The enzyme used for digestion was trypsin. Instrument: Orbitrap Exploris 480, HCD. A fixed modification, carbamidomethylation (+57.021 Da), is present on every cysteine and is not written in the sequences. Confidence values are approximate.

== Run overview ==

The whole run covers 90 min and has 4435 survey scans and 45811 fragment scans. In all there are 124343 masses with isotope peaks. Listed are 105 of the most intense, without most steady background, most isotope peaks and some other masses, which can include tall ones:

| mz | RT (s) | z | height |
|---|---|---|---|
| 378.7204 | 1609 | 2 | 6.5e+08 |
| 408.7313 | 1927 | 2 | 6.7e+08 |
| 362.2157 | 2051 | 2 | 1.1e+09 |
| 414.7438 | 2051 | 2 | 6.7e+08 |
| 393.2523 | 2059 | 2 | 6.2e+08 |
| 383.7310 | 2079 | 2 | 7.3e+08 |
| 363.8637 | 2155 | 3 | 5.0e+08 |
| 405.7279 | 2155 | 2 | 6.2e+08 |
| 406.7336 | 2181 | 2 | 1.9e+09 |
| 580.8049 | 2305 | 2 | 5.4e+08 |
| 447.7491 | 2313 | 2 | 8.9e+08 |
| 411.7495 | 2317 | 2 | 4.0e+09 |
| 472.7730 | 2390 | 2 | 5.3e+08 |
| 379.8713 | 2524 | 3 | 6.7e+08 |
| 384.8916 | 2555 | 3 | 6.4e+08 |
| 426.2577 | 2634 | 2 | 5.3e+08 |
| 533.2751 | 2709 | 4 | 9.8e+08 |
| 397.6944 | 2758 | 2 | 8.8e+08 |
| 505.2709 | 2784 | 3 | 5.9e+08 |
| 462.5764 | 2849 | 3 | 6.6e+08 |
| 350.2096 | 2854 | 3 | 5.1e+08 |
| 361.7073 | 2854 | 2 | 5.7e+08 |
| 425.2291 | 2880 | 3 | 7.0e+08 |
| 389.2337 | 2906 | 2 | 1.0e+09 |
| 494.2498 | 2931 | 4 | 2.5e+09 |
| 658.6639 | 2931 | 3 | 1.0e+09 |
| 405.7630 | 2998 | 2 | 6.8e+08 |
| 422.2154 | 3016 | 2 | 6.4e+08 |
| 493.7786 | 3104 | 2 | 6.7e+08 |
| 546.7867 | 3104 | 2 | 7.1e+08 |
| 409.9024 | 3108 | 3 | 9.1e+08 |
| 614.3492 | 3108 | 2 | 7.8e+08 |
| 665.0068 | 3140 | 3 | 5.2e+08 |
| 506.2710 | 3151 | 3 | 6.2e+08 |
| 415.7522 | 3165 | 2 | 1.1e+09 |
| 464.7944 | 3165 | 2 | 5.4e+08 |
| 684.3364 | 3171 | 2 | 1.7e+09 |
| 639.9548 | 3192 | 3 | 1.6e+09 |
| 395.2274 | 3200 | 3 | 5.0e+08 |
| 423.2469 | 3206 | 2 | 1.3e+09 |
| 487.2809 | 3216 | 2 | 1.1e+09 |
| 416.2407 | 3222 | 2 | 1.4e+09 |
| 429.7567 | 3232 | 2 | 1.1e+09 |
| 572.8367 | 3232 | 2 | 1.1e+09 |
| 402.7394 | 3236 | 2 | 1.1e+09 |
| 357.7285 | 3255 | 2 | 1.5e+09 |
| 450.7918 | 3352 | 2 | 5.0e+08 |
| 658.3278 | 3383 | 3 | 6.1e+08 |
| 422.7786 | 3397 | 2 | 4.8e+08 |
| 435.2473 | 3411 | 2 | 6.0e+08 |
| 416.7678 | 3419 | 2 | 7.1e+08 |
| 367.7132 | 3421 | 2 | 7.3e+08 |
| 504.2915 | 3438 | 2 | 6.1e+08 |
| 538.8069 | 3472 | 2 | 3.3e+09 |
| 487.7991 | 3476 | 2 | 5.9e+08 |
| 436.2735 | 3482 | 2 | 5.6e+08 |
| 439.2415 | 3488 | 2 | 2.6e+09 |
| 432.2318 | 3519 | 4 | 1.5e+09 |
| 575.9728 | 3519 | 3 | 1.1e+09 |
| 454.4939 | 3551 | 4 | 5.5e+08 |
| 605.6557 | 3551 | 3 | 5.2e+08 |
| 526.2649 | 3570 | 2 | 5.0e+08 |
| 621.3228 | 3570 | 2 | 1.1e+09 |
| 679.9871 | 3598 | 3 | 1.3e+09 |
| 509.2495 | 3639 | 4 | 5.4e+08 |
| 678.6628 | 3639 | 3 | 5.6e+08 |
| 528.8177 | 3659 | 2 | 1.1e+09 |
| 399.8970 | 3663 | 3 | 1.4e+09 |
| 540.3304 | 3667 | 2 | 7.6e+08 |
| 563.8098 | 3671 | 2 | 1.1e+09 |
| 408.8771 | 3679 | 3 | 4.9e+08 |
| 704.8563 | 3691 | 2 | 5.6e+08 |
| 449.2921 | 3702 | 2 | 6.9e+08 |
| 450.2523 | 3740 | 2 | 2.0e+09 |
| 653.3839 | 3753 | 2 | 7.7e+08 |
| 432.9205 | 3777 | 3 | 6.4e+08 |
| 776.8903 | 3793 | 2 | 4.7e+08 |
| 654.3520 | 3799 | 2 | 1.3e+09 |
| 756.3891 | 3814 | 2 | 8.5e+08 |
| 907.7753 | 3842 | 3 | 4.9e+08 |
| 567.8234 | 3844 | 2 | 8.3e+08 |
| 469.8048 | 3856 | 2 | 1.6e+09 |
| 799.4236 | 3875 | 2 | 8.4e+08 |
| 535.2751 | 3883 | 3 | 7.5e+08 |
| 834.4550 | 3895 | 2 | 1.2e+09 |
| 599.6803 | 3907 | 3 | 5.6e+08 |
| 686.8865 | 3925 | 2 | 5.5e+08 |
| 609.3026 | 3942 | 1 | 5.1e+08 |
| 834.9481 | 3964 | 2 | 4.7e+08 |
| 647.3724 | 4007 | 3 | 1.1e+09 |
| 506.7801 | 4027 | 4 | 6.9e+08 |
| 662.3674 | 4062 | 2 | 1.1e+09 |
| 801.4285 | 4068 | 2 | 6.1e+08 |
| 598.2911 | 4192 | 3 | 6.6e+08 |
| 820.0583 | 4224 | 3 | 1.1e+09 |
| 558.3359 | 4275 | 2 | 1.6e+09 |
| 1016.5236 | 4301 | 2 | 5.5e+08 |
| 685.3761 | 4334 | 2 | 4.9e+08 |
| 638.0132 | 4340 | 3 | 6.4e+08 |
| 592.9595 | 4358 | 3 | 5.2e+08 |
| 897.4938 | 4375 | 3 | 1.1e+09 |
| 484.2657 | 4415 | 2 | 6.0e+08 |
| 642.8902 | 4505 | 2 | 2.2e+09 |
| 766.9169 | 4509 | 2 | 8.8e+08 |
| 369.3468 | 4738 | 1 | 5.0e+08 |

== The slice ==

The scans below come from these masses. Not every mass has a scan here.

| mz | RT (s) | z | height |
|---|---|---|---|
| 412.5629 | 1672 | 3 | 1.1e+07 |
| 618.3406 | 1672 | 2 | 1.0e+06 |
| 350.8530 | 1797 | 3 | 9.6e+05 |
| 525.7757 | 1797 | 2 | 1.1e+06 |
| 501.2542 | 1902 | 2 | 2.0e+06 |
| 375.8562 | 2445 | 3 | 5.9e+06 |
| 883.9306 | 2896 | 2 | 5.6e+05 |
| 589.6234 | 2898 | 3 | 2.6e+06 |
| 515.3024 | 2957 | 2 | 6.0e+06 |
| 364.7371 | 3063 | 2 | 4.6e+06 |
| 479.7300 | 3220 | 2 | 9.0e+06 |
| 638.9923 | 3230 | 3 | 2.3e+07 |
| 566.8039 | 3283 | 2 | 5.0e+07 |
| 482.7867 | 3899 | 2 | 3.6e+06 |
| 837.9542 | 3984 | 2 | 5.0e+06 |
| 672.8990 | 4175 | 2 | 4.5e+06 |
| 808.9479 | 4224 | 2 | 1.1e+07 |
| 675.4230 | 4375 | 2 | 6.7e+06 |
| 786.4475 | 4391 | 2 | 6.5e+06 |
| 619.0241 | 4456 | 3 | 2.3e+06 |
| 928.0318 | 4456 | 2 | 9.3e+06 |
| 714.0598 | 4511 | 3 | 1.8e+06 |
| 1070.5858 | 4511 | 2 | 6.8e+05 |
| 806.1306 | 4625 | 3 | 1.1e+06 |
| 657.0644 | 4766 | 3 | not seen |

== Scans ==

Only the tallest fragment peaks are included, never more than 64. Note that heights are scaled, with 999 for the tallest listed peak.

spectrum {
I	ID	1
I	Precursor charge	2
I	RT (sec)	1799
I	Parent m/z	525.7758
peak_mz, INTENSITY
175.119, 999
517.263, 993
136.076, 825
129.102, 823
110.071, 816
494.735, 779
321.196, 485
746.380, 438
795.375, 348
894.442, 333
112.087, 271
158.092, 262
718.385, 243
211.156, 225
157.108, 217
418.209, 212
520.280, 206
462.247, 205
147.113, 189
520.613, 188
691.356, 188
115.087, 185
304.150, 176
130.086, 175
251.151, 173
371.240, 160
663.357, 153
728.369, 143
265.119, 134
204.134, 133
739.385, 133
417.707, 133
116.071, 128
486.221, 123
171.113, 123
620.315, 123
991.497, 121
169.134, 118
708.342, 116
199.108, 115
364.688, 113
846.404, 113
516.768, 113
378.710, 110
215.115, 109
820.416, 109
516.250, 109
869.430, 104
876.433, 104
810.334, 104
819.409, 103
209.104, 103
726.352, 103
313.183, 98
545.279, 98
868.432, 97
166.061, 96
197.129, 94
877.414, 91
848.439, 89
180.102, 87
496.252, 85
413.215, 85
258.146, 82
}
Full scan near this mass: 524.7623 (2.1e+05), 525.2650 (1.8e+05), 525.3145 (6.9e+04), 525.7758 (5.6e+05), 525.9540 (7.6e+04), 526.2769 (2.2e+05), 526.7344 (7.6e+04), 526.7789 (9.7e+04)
Shortlist:
1. RVSYGGAQGR | confident
Matched peaks: y1 (175.12) | y6 (545.28) | y7 (708.34) | y8 (795.38) | y9 (894.44) | b6 (620.32) | b7 (691.36) | b8 (819.41) | b9 (876.43) | y1-H2O (157.11) | y1-NH3 (158.09) | y2-NH3 (215.12) | y9-NH3 (877.41) | a7 (663.36) | a9 (848.44) | parent-H2O 2+ (516.77) | parent-NH3 2+ (517.26) | Imm-R-NH3 (112.09) | Imm-Y (136.08) | b8 iso1 (820.42)

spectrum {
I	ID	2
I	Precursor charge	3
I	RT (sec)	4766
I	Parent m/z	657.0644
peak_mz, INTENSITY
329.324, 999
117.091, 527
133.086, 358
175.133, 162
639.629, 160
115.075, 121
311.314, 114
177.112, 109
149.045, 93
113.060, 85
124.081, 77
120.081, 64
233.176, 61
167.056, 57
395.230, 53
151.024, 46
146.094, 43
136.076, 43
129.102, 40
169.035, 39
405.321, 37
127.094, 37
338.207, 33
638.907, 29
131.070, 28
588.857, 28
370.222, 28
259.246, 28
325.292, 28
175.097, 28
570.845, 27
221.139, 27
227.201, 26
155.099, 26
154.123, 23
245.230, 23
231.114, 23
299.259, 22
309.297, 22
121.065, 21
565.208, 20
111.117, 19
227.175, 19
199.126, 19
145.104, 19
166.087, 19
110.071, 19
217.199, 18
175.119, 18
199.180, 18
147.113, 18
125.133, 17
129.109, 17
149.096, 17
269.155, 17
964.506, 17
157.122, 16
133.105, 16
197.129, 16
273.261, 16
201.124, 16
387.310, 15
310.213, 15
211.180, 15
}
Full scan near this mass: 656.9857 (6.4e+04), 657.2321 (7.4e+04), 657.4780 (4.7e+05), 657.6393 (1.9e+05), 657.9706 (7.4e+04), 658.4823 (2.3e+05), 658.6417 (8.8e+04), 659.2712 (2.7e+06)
Shortlist: not identified

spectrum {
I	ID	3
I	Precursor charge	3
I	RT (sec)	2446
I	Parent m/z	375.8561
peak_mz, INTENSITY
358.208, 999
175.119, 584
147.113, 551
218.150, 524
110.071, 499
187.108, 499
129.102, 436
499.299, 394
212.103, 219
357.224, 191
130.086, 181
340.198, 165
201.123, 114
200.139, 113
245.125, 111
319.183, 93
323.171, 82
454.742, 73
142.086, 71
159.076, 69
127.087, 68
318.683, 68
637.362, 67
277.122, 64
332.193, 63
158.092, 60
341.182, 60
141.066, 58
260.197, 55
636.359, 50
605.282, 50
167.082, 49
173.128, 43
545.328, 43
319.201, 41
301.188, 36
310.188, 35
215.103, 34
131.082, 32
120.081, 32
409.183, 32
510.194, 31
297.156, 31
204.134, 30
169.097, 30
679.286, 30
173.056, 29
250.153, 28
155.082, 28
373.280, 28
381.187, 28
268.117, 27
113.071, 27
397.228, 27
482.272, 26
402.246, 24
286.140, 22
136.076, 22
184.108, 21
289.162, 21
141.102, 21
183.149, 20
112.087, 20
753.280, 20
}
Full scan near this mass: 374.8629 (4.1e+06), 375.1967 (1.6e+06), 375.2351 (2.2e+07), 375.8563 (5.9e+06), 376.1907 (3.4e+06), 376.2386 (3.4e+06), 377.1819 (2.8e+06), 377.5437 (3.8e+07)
Shortlist:
1. AEHDGAGDILK | likely
Matched peaks: y1 (147.11) | y2 (260.20) | y3 (373.28) | y5 (545.33) | b5 (510.19) | b8 (753.28) | y1-H2O (129.10) | y1-NH3 (130.09) | Imm-H (110.07)

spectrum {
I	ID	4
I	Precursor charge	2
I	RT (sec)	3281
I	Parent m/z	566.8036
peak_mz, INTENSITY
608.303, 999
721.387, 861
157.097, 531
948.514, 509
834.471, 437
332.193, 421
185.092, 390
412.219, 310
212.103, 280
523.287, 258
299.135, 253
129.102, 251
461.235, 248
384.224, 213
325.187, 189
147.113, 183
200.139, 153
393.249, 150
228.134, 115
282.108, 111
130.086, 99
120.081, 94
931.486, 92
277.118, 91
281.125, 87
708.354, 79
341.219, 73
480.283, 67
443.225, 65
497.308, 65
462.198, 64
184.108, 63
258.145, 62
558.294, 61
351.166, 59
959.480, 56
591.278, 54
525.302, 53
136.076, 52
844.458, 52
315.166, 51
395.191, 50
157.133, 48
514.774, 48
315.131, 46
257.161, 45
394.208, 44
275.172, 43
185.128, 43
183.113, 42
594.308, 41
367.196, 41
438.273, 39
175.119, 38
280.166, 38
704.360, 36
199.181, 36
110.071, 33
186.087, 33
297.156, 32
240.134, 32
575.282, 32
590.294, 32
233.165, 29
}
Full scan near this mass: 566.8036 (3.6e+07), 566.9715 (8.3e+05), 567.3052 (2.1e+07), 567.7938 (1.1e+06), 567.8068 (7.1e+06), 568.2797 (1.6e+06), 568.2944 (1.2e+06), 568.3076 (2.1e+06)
Shortlist:
1. SPNLIFEGQK | confident
Matched peaks: y1 (147.11) | y2 (275.17) | y3 (332.19) | y4 (461.24) | y5 (608.30) | y6 (721.39) | y7 (834.47) | y8 (948.51) | y9 2+ (523.29) | b2 (185.09) | b3 (299.14) | b4 (412.22) | b5 (525.30) | y1-H2O (129.10) | y1-NH3 (130.09) | y2-H2O (257.16) | y2-NH3 (258.15) | y3-NH3 (315.17) | y4-H2O (443.23) | y5-H2O (590.29) | y5-NH3 (591.28) | y6-NH3 (704.36) | y8-NH3 (931.49) | y9-NH3 2+ (514.77) | b3-H2O (281.13) | b3-NH3 (282.11) | b4-H2O (394.21) | b4-NH3 (395.19) | a2 (157.10) | a4 (384.22) | a5 (497.31) | parent-NH3 2+ (558.29) | PN-CO internal (184.11) | GQ internal (186.09) | NL-CO internal (200.14) | PN internal (212.10) | NL internal (228.13) | FE internal (277.12) | EGQ internal (315.13) | PNL internal (325.19) | NLI internal (341.22) | PNLI internal (438.27) | FEGQ internal (462.20) | Imm-F (120.08)

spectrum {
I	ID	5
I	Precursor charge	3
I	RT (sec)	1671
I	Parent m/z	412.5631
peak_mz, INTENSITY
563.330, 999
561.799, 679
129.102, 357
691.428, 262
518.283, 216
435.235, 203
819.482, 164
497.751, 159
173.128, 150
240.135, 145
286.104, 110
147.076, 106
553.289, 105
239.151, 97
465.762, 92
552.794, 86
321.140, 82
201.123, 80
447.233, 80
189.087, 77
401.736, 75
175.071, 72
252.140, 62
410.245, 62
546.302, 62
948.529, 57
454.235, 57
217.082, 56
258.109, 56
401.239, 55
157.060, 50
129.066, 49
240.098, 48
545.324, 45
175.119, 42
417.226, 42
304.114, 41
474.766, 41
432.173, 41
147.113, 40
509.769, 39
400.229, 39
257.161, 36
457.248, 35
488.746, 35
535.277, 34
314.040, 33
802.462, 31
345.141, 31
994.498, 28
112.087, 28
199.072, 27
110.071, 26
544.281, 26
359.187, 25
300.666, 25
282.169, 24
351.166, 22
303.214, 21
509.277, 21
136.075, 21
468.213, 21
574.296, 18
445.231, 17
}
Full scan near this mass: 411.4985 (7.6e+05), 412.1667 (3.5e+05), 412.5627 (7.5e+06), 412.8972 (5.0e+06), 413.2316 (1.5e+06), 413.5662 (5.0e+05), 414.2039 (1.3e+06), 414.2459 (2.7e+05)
Shortlist:
1. ISSEQKPYRK | confident
Matched peaks: y1 (147.11) | y2 (303.21) | y4 (563.33) | y4 2+ (282.17) | y5 (691.43) | y6 (819.48) | y6 2+ (410.25) | y7 (948.53) | y7 2+ (474.77) | y8 2+ (518.28) | y9 2+ (561.80) | b2 (201.12) | y1-H2O (129.10) | y4-NH3 (546.30) | y6-NH3 (802.46) | y6-NH3 2+ (401.74) | y7-H2O 2+ (465.76) | y8-H2O 2+ (509.28) | y8-NH3 2+ (509.77) | y9-H2O 2+ (552.79) | y9-NH3 2+ (553.29) | a2 (173.13) | SS-CO internal (147.08) | SS-H2O internal (157.06) | SS internal (175.07) | SE-CO internal (189.09) | SE-H2O internal (199.07) | SE internal (217.08) | EQ-H2O internal (240.10) | QK internal (257.16) | EQ internal (258.11) | SSE-H2O internal (286.10) | SSE internal (304.11) | SEQ internal (345.14) | PYR internal (417.23) | SSEQ internal (432.17) | Imm-R-NH3 (112.09) | Imm-Y (136.08)

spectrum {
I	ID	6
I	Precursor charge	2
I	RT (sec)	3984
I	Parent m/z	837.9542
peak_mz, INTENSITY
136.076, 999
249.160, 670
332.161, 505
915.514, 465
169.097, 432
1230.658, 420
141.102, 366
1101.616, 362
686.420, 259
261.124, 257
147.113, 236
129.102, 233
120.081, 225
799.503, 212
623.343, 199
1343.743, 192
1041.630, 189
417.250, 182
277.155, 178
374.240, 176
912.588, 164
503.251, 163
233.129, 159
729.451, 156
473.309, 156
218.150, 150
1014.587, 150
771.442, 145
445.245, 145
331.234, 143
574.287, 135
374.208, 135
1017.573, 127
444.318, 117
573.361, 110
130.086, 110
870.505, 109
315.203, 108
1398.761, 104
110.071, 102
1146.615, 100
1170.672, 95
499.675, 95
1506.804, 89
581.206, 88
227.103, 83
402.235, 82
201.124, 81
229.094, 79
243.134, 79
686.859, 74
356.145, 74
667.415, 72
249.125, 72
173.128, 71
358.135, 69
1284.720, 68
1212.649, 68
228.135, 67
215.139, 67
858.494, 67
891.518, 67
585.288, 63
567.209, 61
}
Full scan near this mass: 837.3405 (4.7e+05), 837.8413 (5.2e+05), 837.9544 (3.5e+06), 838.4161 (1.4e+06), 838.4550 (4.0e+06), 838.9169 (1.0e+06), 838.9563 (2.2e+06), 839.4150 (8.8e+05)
Shortlist:
1. APYIESVGEGVEILAK | confident
Matched peaks: y1 (147.11) | y2 (218.15) | y3 (331.23) | y4 (444.32) | y5 (573.36) | y7 (729.45) | y8 (858.49) | y9 (915.51) | y10 (1014.59) | y11 (1101.62) | y12 (1230.66) | y13 (1343.74) | y14 (1506.80) | b2 (169.10) | b3 (332.16) | b4 (445.25) | b5 (574.29) | y1-H2O (129.10) | y1-NH3 (130.09) | y2-NH3 (201.12) | y12-H2O (1212.65) | a2 (141.10) | a4 (417.25) | IE-CO internal (215.14) | PY-CO internal (233.13) | IE internal (243.13) | YI-CO internal (249.16) | PY internal (261.12) | YI internal (277.16) | PYI internal (374.21) | PYIE internal (503.25) | Imm-Y (136.08)

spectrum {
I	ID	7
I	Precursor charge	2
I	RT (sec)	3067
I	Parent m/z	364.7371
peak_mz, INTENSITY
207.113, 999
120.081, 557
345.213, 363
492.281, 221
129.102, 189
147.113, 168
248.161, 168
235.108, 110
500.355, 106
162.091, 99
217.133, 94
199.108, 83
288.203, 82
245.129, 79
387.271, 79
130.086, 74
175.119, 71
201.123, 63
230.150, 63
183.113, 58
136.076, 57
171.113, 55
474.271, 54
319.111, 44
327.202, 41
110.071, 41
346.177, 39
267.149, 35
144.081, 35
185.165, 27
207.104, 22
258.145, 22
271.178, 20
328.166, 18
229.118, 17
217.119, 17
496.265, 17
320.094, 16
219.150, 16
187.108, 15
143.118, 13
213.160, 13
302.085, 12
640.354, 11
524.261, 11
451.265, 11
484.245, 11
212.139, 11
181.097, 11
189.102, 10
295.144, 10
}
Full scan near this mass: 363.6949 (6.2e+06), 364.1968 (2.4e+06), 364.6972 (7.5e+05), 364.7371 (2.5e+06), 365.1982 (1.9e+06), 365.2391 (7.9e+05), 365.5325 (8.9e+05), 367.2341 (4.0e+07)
Shortlist: unknown

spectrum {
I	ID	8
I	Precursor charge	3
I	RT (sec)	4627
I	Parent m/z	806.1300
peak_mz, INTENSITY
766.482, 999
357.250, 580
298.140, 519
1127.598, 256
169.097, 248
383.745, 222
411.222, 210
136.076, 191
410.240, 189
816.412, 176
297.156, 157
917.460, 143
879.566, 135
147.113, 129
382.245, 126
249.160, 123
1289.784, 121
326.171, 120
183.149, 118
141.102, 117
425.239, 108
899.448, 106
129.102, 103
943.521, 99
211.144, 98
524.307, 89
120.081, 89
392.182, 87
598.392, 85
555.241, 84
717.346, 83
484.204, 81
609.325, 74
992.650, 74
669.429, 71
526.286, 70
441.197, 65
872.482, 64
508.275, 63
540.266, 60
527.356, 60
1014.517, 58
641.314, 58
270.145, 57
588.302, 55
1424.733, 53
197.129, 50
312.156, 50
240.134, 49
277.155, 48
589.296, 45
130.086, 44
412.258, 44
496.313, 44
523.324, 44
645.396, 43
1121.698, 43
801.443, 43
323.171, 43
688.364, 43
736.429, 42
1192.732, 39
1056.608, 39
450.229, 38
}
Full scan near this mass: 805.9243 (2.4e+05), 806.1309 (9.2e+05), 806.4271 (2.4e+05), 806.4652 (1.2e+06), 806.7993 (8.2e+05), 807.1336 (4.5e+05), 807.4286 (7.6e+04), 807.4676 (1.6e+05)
Shortlist:
1. YIDPVEVTPIPAELLPAAGIPLK | confident
Matched peaks: y1 (147.11) | y3 (357.25) | y5 (527.36) | y6 (598.39) | y7 (669.43) | y8 (766.48) | y8 2+ (383.75) | y9 (879.57) | y10 (992.65) | y11 (1121.70) | y12 (1192.73) | y13 (1289.78) | y13 2+ (645.40) | b2 (277.16) | b3 (392.18) | b5 (588.30) | b6 (717.35) | b7 (816.41) | b8 (917.46) | b9 (1014.52) | b10 (1127.60) | b13 (1424.73) | y1-H2O (129.10) | y1-NH3 (130.09) | b8-H2O (899.45) | a2 (249.16) | PA-CO internal (141.10) | PA internal (169.10) | PI-CO internal (183.15) | PV internal (197.13) | PI internal (211.14) | PAA internal (240.13) | PAAG internal (297.16) | PAE internal (298.14) | DPV internal (312.16) | IDP internal (326.17) | PAAGI internal (410.24) | IPAE internal (411.22) | IDPV internal (425.24) | DPVE internal (441.20) | PIPAE internal (508.28) | PAELL internal (524.31) | PVEVT internal (526.29) | Imm-Y (136.08)

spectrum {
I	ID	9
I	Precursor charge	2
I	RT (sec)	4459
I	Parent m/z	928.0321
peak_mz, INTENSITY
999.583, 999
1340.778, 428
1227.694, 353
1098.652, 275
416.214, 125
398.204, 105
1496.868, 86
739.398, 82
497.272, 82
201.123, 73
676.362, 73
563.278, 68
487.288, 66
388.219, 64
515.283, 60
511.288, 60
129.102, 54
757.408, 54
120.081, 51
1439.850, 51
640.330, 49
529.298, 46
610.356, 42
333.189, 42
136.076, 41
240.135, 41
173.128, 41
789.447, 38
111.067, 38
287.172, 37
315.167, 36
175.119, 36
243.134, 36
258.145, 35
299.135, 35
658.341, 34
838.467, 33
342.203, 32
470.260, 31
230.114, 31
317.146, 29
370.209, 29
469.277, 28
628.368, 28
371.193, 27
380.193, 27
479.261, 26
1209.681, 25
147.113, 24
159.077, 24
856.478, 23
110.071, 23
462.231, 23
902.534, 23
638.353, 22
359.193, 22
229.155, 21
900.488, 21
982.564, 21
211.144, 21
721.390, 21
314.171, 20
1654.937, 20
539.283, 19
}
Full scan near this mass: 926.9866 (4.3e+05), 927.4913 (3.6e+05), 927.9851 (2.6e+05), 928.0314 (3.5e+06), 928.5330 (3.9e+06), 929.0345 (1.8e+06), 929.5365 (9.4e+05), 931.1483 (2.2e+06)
Shortlist:
1. VTGTGVLEVPLLLTETGR | confident
Matched peaks: y1 (175.12) | y3 (333.19) | y4 (462.23) | y5 (563.28) | y6 (676.36) | y7 (789.45) | y8 (902.53) | y9 (999.58) | y10 (1098.65) | y11 (1227.69) | y12 (1340.78) | y13 (1439.85) | y14 (1496.87) | y16 (1654.94) | b2 (201.12) | b3 (258.15) | b4 (359.19) | b5 (416.21) | b6 (515.28) | b7 (628.37) | b8 (757.41) | b9 (856.48) | y9-NH3 (982.56) | y11-H2O (1209.68) | b3-H2O (240.14) | b5-H2O (398.20) | b6-H2O (497.27) | b7-H2O (610.36) | b8-H2O (739.40) | b9-H2O (838.47) | a2 (173.13) | a5 (388.22) | a6 (487.29) | TG internal (159.08) | PL internal (211.14) | LE internal (243.13) | GTGV internal (315.17) | TGTG internal (317.15) | VLE internal (342.20)

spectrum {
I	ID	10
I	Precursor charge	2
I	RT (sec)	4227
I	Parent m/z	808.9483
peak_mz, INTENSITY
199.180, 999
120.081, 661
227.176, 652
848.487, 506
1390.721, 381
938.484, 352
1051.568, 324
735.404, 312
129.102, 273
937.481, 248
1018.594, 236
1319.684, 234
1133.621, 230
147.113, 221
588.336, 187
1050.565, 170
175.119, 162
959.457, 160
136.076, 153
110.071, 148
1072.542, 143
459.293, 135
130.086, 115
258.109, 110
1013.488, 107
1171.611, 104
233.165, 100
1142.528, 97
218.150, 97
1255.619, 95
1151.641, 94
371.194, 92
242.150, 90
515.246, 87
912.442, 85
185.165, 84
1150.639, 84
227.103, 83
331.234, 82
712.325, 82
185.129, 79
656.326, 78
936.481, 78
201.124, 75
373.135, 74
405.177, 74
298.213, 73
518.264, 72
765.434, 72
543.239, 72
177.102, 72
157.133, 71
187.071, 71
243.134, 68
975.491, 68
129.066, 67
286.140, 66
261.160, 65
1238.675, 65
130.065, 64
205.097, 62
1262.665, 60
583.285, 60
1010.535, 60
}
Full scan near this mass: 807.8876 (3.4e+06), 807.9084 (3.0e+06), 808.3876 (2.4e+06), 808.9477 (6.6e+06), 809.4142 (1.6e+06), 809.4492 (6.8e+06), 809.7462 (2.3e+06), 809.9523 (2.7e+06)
Shortlist:
1. ILAGEDGILFEQLAK | confident
Matched peaks: y1 (147.11) | y2 (218.15) | y3 (331.23) | y4 (459.29) | y5 (588.34) | y6 (735.40) | y7 (848.49) | y9 (1018.59) | y10 (1133.62) | y11 (1262.67) | y12 (1319.68) | y13 (1390.72) | b2 (227.18) | b3 (298.21) | b7 (656.33) | y1-H2O (129.10) | y1-NH3 (130.09) | y2-NH3 (201.12) | a2 (199.18) | AG internal (129.07) | LA-CO internal (157.13) | LA internal (185.13) | GE internal (187.07) | LF-CO internal (233.17) | QL internal (242.15) | EQ internal (258.11) | LF internal (261.16) | DGI internal (286.14) | EQL internal (371.19) | AGED internal (373.14) | FEQ internal (405.18) | LFEQ internal (518.26) | Imm-F (120.08)

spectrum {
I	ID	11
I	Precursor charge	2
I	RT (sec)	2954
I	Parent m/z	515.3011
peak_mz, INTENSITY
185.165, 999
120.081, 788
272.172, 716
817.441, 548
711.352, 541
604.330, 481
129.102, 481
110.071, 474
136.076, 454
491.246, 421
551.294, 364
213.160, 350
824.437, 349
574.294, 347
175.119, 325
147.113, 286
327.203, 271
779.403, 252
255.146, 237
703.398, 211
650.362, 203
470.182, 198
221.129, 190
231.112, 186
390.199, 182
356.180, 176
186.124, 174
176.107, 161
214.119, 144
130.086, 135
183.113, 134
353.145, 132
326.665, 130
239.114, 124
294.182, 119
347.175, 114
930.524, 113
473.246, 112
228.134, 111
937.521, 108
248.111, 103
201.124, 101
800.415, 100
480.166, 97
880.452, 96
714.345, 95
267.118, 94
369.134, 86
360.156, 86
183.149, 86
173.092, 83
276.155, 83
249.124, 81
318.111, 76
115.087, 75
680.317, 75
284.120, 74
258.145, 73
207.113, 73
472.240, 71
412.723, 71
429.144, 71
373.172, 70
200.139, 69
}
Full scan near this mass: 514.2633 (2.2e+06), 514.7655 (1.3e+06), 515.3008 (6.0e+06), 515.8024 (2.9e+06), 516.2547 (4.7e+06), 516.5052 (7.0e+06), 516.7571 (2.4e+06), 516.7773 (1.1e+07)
Shortlist:
1. VLNVITNEK | confident
Matched peaks: y1 (147.11) | y2 (276.16) | y3 (390.20) | y4 (491.25) | y5 (604.33) | y6 (703.40) | y7 (817.44) | y8 (930.52) | b2 (213.16) | b3 (327.20) | y1-H2O (129.10) | y1-NH3 (130.09) | y2-H2O (258.15) | y3-NH3 (373.17) | y7-NH3 (800.42) | a2 (185.17)
Further peaks fit a co-eluting peptide: ACHTPIQEGMIIHTNSPR (4+, m/z 516.25): y1 (175.12) | y2 (272.17) | b3 (369.13) | b4 (470.18) | y4 (473.25) | y5 (574.29) | b6 (680.32) | y6 (711.35) | y7 (824.44) | y8 (937.52)

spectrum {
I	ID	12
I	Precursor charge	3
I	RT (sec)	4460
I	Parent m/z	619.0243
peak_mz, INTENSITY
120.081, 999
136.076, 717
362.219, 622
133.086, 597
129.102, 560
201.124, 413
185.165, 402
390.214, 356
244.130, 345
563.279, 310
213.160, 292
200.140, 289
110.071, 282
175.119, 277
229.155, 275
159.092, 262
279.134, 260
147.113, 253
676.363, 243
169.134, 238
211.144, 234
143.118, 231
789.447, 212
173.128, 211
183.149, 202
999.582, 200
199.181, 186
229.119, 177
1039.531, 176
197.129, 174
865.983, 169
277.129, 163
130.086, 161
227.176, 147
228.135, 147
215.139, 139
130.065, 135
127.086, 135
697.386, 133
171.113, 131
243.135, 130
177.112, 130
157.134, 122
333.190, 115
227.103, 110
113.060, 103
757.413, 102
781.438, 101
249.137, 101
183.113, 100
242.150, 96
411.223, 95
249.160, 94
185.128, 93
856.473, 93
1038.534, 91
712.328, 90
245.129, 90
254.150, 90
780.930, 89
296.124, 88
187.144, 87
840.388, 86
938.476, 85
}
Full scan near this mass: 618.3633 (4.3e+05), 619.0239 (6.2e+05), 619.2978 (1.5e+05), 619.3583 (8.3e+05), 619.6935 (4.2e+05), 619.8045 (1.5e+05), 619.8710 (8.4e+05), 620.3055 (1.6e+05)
The same neutral mass as scan 9, in a different charge state and at about the same time. Shared peaks include that scan's b8, b9, y1, y3, y5, y6, y7 and y9.
Shortlist:
1. VTGTGVLEVPLLLTETGR | probable
Matched peaks: y1 (175.12) | y3 (333.19) | y5 (563.28) | y6 (676.36) | y7 (789.45) | y9 (999.58) | b2 (201.12) | b8 (757.41) | b9 (856.47) | b2-H2O (183.11) | a2 (173.13)

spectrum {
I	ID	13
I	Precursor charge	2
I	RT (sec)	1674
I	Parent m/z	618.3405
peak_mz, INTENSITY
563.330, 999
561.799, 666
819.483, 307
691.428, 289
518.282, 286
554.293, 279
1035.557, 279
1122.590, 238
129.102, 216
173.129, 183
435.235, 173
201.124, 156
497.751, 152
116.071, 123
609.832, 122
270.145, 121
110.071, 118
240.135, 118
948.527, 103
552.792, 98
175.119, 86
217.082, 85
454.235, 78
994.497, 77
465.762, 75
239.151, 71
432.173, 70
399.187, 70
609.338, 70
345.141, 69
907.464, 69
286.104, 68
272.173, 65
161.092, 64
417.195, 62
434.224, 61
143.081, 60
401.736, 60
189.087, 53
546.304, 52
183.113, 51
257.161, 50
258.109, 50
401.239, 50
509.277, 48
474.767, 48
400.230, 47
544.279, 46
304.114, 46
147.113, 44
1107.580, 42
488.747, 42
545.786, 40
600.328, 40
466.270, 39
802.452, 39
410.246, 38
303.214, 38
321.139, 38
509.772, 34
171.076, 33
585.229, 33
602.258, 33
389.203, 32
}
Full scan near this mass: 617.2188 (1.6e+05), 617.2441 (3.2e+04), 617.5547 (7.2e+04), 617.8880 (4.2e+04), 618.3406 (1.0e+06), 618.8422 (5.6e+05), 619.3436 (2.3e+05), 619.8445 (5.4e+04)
Same neutral mass as scan 5, at another charge and at about the same time. Shared peaks include that scan's y4, y5, y6, y6 2+, y7, y7 2+, y8 2+ and y9 2+.
Shortlist:
1. ISSEQKPYRK | confident
Matched peaks: y1 (147.11) | y2 (303.21) | y4 (563.33) | y5 (691.43) | y6 (819.48) | y6 2+ (410.25) | y7 (948.53) | y7 2+ (474.77) | y8 (1035.56) | y8 2+ (518.28) | y9 (1122.59) | y9 2+ (561.80) | b2 (201.12) | b4 (417.20) | y1-H2O (129.10) | y4-NH3 (546.30) | y6-NH3 (802.45) | y6-NH3 2+ (401.74) | y7-H2O 2+ (465.76) | y8-H2O 2+ (509.28) | y8-NH3 2+ (509.77) | y9-H2O 2+ (552.79) | b2-H2O (183.11) | b3-H2O (270.15) | b4-H2O (399.19) | a2 (173.13) | a4 (389.20) | parent-H2O 2+ (609.34) | parent-NH3 2+ (609.83) | SE-CO internal (189.09) | SE internal (217.08) | QK internal (257.16) | EQ internal (258.11) | SSE-H2O internal (286.10) | SSE internal (304.11) | SEQ internal (345.14) | SSEQ internal (432.17)

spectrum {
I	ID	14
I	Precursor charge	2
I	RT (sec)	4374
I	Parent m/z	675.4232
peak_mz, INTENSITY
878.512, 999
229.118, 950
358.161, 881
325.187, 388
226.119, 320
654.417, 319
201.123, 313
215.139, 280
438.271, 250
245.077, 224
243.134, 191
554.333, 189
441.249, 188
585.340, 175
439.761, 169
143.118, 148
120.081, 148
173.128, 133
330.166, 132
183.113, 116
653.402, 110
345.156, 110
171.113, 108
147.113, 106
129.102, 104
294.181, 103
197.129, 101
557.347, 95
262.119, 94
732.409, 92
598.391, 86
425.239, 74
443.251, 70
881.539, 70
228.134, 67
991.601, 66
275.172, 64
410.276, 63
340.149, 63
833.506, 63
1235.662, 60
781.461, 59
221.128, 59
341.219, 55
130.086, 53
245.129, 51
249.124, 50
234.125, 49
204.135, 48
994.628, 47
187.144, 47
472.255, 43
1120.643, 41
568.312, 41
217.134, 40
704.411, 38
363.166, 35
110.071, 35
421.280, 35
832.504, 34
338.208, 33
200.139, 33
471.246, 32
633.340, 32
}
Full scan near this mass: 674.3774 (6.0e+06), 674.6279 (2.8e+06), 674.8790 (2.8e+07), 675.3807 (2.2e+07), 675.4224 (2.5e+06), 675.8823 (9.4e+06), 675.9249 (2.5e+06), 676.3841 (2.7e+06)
Shortlist:
1. EIILNLPPLISK | probable
Matched peaks: y1 (147.11) | y6 (654.42) | y8 (881.54) | y9 (994.63) | b2 (243.13) | y1-H2O (129.10) | y1-NH3 (130.09) | b3-H2O (338.21) | a2 (215.14)
Further peaks fit a co-eluting peptide: LDEIPQVLFFK (2+, m/z 674.88): b2 (229.12) | y2 (294.18) | b3 (358.16) | y3 (441.25) | b4 (471.25) | y4 (554.33) | y5 (653.40) | y6 (781.46) | y7 (878.51) | y8 (991.60) | y9 (1120.64) | y10 (1235.66)

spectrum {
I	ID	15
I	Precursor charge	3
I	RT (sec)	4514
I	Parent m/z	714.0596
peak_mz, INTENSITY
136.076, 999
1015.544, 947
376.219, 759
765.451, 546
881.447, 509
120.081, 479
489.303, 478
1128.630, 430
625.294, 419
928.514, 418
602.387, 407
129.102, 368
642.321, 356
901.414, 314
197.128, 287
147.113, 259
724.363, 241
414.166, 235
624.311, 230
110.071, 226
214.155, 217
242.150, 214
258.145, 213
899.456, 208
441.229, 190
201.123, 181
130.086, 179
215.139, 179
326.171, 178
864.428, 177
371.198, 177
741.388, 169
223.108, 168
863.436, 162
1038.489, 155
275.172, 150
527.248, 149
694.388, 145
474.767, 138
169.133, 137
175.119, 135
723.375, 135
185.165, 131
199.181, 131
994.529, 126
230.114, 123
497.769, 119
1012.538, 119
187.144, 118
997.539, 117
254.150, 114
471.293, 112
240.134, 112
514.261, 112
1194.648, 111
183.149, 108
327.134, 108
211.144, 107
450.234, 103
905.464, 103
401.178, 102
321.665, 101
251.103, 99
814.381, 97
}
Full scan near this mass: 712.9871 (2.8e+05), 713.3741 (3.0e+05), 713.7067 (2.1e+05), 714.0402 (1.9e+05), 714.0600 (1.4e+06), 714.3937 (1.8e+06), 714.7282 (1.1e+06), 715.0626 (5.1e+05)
Shortlist:
1. QLTGNQVGTLLSYYLLTQK | confident
Matched peaks: y1 (147.11) | y2 (275.17) | y3 (376.22) | y4 (489.30) | y5 (602.39) | y6 (765.45) | y7 (928.51) | y8 (1015.54) | y9 (1128.63) | b2 (242.15) | b5 (514.26) | b6 (642.32) | b7 (741.39) | b9 (899.46) | b10 (1012.54) | y1-H2O (129.10) | y1-NH3 (130.09) | y2-NH3 (258.15) | y4-H2O (471.29) | y8-H2O (997.54) | b3-NH3 (326.17) | b6-H2O (624.31) | b6-NH3 (625.29) | b7-H2O (723.38) | b7-NH3 (724.36) | b9-H2O (881.45) | b10-H2O (994.53) | b12-H2O (1194.65) | a2 (214.16) | LT-CO internal (187.14) | LT-H2O internal (197.13) | LS internal (201.12) | LT internal (215.14) | SY-CO internal (223.11) | TQ internal (230.11) | SY internal (251.10) | YY internal (327.13) | TGNQ internal (401.18) | SYY internal (414.17) | LSYY internal (527.25) | Imm-Y (136.08)

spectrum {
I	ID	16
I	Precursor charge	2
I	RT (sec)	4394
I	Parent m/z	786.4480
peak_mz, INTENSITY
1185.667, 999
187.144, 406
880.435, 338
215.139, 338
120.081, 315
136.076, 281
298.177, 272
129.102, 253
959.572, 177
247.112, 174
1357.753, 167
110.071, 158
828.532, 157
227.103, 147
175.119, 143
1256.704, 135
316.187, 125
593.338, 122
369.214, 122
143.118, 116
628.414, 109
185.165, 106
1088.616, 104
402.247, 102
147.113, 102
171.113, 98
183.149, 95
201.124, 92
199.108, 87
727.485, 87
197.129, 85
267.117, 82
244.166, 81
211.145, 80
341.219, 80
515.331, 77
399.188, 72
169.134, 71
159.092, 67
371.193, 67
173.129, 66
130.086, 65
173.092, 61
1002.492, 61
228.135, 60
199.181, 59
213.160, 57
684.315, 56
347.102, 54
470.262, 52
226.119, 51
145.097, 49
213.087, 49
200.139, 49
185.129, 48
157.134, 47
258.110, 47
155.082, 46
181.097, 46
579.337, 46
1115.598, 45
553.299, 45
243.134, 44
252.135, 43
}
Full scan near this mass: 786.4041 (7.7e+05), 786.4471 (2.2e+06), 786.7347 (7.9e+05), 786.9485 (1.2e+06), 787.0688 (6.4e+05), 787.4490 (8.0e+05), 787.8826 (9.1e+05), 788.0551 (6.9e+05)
Shortlist:
1. TLTAPEMTVLLGGLR | confident
Matched peaks: y1 (175.12) | y4 (402.25) | y5 (515.33) | y6 (628.41) | y7 (727.49) | y8 (828.53) | y9 (959.57) | y10 (1088.62) | y11 (1185.67) | y11 2+ (593.34) | y12 (1256.70) | y13 (1357.75) | b2 (215.14) | b3 (316.19) | b2-H2O (197.13) | b3-H2O (298.18) | b4-H2O (369.21) | a2 (187.14) | LG-CO internal (143.12) | TA-CO internal (145.10) | TA-H2O internal (155.08) | LG internal (171.11) | TA internal (173.09) | TV-CO internal (173.13) | VL-CO internal (185.17) | PE-CO internal (199.11) | TV internal (201.12) | VL internal (213.16) | PE internal (227.10) | LGG internal (228.14) | LLGG internal (341.22) | TAPE internal (399.19)

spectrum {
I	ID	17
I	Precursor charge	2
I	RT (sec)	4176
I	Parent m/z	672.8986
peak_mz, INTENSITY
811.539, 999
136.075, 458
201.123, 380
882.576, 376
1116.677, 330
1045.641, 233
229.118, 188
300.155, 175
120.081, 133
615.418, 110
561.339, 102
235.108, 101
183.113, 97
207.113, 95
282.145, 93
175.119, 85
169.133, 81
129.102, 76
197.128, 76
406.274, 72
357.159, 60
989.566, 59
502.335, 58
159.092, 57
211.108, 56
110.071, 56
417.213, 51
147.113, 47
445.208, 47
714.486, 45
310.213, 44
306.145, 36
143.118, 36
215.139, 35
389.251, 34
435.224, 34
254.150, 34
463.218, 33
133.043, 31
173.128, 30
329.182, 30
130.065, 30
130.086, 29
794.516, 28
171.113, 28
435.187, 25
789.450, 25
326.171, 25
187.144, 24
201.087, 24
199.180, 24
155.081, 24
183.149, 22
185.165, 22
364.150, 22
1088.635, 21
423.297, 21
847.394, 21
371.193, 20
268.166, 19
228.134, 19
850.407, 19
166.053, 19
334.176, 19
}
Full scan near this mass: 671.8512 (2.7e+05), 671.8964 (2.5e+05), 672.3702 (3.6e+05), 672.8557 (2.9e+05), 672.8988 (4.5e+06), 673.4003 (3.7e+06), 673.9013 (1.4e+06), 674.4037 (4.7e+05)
Shortlist:
1. EVAYAPVILTLR | confident
Matched peaks: y1 (175.12) | y3 (389.25) | y4 (502.34) | y5 (615.42) | y6 (714.49) | y7 (811.54) | y7 2+ (406.27) | y8 (882.58) | y9 (1045.64) | y10 (1116.68) | b2 (229.12) | b3 (300.16) | b4 (463.22) | y7-NH3 (794.52) | b2-H2O (211.11) | b3-H2O (282.15) | b4-H2O (445.21) | a2 (201.12) | a4 (435.22) | VA-CO internal (143.12) | PV-CO internal (169.13) | VA internal (171.11) | LT-CO internal (187.14) | PV internal (197.13) | AY-CO internal (207.11) | LT internal (215.14) | AY internal (235.11) | APV internal (268.17) | AYA internal (306.15) | PVI internal (310.21) | VAY internal (334.18) | PVIL internal (423.30) | Imm-Y (136.08)

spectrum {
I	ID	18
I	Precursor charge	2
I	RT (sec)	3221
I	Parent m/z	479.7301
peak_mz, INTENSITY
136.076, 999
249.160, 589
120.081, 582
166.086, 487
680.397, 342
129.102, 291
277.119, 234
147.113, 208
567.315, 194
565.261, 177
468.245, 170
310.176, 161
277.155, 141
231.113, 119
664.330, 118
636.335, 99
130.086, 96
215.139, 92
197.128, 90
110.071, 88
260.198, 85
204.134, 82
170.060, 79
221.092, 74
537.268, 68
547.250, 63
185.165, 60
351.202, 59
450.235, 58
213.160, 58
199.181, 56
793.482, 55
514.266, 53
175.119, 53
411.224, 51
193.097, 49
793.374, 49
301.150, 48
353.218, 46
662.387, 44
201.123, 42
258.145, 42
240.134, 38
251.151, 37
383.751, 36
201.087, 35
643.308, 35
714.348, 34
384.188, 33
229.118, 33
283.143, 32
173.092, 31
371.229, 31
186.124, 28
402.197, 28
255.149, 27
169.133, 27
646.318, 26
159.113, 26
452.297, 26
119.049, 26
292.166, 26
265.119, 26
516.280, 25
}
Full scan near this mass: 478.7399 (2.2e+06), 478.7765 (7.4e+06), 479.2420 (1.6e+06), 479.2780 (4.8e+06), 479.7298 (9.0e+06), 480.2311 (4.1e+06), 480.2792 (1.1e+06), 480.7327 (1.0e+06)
Shortlist:
1. KGDTYVEF | confident
Matched peaks: y1 (166.09) | b2 (186.12) | b3 (301.15) | b4 (402.20) | b5 (565.26) | b6 (664.33) | b7 (793.37) | y2-H2O (277.12) | b3-H2O (283.14) | b4-H2O (384.19) | b5-H2O (547.25) | b6-H2O (646.32) | a5 (537.27) | a6 (636.34) | VE-CO internal (201.12) | VE internal (229.12) | TY internal (265.12) | Imm-F (120.08) | Imm-Y (136.08)

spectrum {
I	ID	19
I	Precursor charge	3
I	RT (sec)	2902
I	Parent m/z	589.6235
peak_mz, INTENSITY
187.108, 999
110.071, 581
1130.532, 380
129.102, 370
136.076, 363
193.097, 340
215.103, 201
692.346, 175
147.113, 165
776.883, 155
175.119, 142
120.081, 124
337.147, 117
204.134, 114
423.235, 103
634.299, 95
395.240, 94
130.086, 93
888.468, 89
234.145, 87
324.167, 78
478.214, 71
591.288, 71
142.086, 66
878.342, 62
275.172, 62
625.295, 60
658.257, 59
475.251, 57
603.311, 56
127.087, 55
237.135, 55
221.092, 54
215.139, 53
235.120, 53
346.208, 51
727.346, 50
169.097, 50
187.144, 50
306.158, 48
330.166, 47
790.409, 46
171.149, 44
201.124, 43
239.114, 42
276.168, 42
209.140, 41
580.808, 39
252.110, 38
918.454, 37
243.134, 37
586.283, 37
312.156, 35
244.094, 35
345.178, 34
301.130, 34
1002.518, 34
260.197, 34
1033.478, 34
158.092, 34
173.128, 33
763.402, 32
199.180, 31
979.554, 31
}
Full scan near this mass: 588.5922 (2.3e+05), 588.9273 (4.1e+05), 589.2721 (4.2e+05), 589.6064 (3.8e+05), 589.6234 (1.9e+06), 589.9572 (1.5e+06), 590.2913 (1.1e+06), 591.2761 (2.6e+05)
Shortlist:
1. DVVSVHPDESVQEAAGK | confident
Matched peaks: y1 (147.11) | y2 (204.13) | y3 (275.17) | y4 (346.21) | y5 (475.25) | y6 (603.31) | y9 (918.45) | y10 (1033.48) | y11 (1130.53) | y12 2+ (634.30) | y14 2+ (727.35) | y15 2+ (776.88) | b2 (215.10) | y1-H2O (129.10) | y1-NH3 (130.09) | y6-NH3 (586.28) | y12-H2O 2+ (625.30) | a2 (187.11) | VH-CO internal (209.14) | HP internal (235.12) | VH internal (237.14) | SVH-H2O internal (306.16) | SVH internal (324.17) | VSVH internal (423.24) | Imm-H (110.07)

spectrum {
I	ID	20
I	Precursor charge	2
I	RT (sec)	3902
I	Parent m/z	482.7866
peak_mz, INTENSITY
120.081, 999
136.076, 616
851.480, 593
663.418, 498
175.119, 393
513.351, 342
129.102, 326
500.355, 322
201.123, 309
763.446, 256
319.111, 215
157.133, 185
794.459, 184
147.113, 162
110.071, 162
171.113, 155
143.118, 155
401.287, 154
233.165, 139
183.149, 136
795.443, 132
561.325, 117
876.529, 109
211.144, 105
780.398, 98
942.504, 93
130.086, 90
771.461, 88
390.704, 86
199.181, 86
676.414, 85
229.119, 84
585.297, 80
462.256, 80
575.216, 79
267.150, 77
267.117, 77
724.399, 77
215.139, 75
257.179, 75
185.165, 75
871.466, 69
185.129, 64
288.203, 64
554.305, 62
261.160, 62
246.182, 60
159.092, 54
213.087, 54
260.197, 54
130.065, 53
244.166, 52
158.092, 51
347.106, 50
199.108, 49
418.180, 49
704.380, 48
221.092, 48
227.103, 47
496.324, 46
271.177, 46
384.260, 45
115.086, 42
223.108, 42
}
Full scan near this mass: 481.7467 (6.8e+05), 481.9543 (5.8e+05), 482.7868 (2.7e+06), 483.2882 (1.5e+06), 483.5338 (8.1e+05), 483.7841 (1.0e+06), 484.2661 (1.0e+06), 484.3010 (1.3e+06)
Shortlist:
1. LGMYVLLR | confident
Matched peaks: y1 (175.12) | y2 (288.20) | y3 (401.29) | y4 (500.36) | y5 (663.42) | y6 (794.46) | y7 (851.48) | b2 (171.11) | y1-NH3 (158.09) | y2-NH3 (271.18) | y3-NH3 (384.26) | a2 (143.12) | Imm-Y (136.08)
Further peaks fit a co-eluting peptide: LADERLPLFLSYPIKR (4+, m/z 483.53): b2 (185.13) | y4 (513.35) | b5 (585.30) | y5 (676.41) | y6 (763.45) | y7 (876.53)

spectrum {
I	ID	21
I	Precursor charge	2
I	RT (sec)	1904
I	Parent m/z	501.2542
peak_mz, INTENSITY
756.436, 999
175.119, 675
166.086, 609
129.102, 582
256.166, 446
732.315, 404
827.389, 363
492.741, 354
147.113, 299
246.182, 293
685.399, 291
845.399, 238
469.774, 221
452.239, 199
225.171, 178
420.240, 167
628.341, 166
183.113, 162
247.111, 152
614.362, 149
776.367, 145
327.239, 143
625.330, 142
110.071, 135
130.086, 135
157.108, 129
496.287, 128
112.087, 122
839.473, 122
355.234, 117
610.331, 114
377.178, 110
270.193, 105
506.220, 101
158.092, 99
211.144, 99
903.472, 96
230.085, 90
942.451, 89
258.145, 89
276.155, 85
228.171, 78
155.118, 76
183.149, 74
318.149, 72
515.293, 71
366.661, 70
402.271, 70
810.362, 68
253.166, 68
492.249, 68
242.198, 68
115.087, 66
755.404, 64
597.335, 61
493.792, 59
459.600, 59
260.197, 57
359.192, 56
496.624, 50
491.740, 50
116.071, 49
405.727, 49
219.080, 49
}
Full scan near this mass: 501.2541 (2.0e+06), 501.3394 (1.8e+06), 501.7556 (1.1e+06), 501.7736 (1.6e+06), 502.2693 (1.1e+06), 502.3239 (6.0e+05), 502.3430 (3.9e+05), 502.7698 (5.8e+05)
Shortlist:
1. RLPEESDR | confident
Matched peaks: y1 (175.12) | y3 (377.18) | y4 (506.22) | y6 (732.32) | y6 2+ (366.66) | y7 (845.40) | b2 (270.19) | b4 (496.29) | b5 (625.33) | b7 (827.39) | y1-H2O (157.11) | y1-NH3 (158.09) | b2-NH3 (253.17) | b7-NH3 (810.36) | a2 (242.20) | a5 (597.34) | parent-H2O 2+ (492.25) | parent-NH3 2+ (492.74) | Imm-R-NH3 (112.09)

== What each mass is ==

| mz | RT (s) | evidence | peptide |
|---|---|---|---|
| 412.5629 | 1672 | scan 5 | ISSEQKPYRK |
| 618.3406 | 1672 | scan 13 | ISSEQKPYRK |
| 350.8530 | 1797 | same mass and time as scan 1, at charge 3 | RVSYGGAQGR |
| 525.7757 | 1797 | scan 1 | RVSYGGAQGR |
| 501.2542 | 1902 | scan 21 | RLPEESDR |
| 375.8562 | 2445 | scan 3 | AEHDGAGDILK (uncertain) |
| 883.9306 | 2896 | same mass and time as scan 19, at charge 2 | DVVSVHPDESVQEAAGK |
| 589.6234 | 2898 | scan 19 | DVVSVHPDESVQEAAGK |
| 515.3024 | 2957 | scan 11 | VLNVITNEK |
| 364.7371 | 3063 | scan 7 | unlabelled |
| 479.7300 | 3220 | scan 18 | KGDTYVEF |
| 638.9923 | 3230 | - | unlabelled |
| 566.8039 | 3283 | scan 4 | SPNLIFEGQK |
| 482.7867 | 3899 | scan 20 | LGMYVLLR |
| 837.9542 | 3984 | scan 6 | APYIESVGEGVEILAK |
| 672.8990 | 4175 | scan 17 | EVAYAPVILTLR |
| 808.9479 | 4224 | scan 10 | ILAGEDGILFEQLAK |
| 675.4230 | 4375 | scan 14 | EIILNLPPLISK |
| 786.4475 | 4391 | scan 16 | TLTAPEMTVLLGGLR |
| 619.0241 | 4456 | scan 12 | VTGTGVLEVPLLLTETGR |
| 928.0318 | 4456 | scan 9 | VTGTGVLEVPLLLTETGR |
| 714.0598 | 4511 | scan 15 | QLTGNQVGTLLSYYLLTQK |
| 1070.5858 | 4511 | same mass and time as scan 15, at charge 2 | QLTGNQVGTLLSYYLLTQK |
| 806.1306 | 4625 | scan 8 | YIDPVEVTPIPAELLPAAGIPLK |
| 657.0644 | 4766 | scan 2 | unlabelled |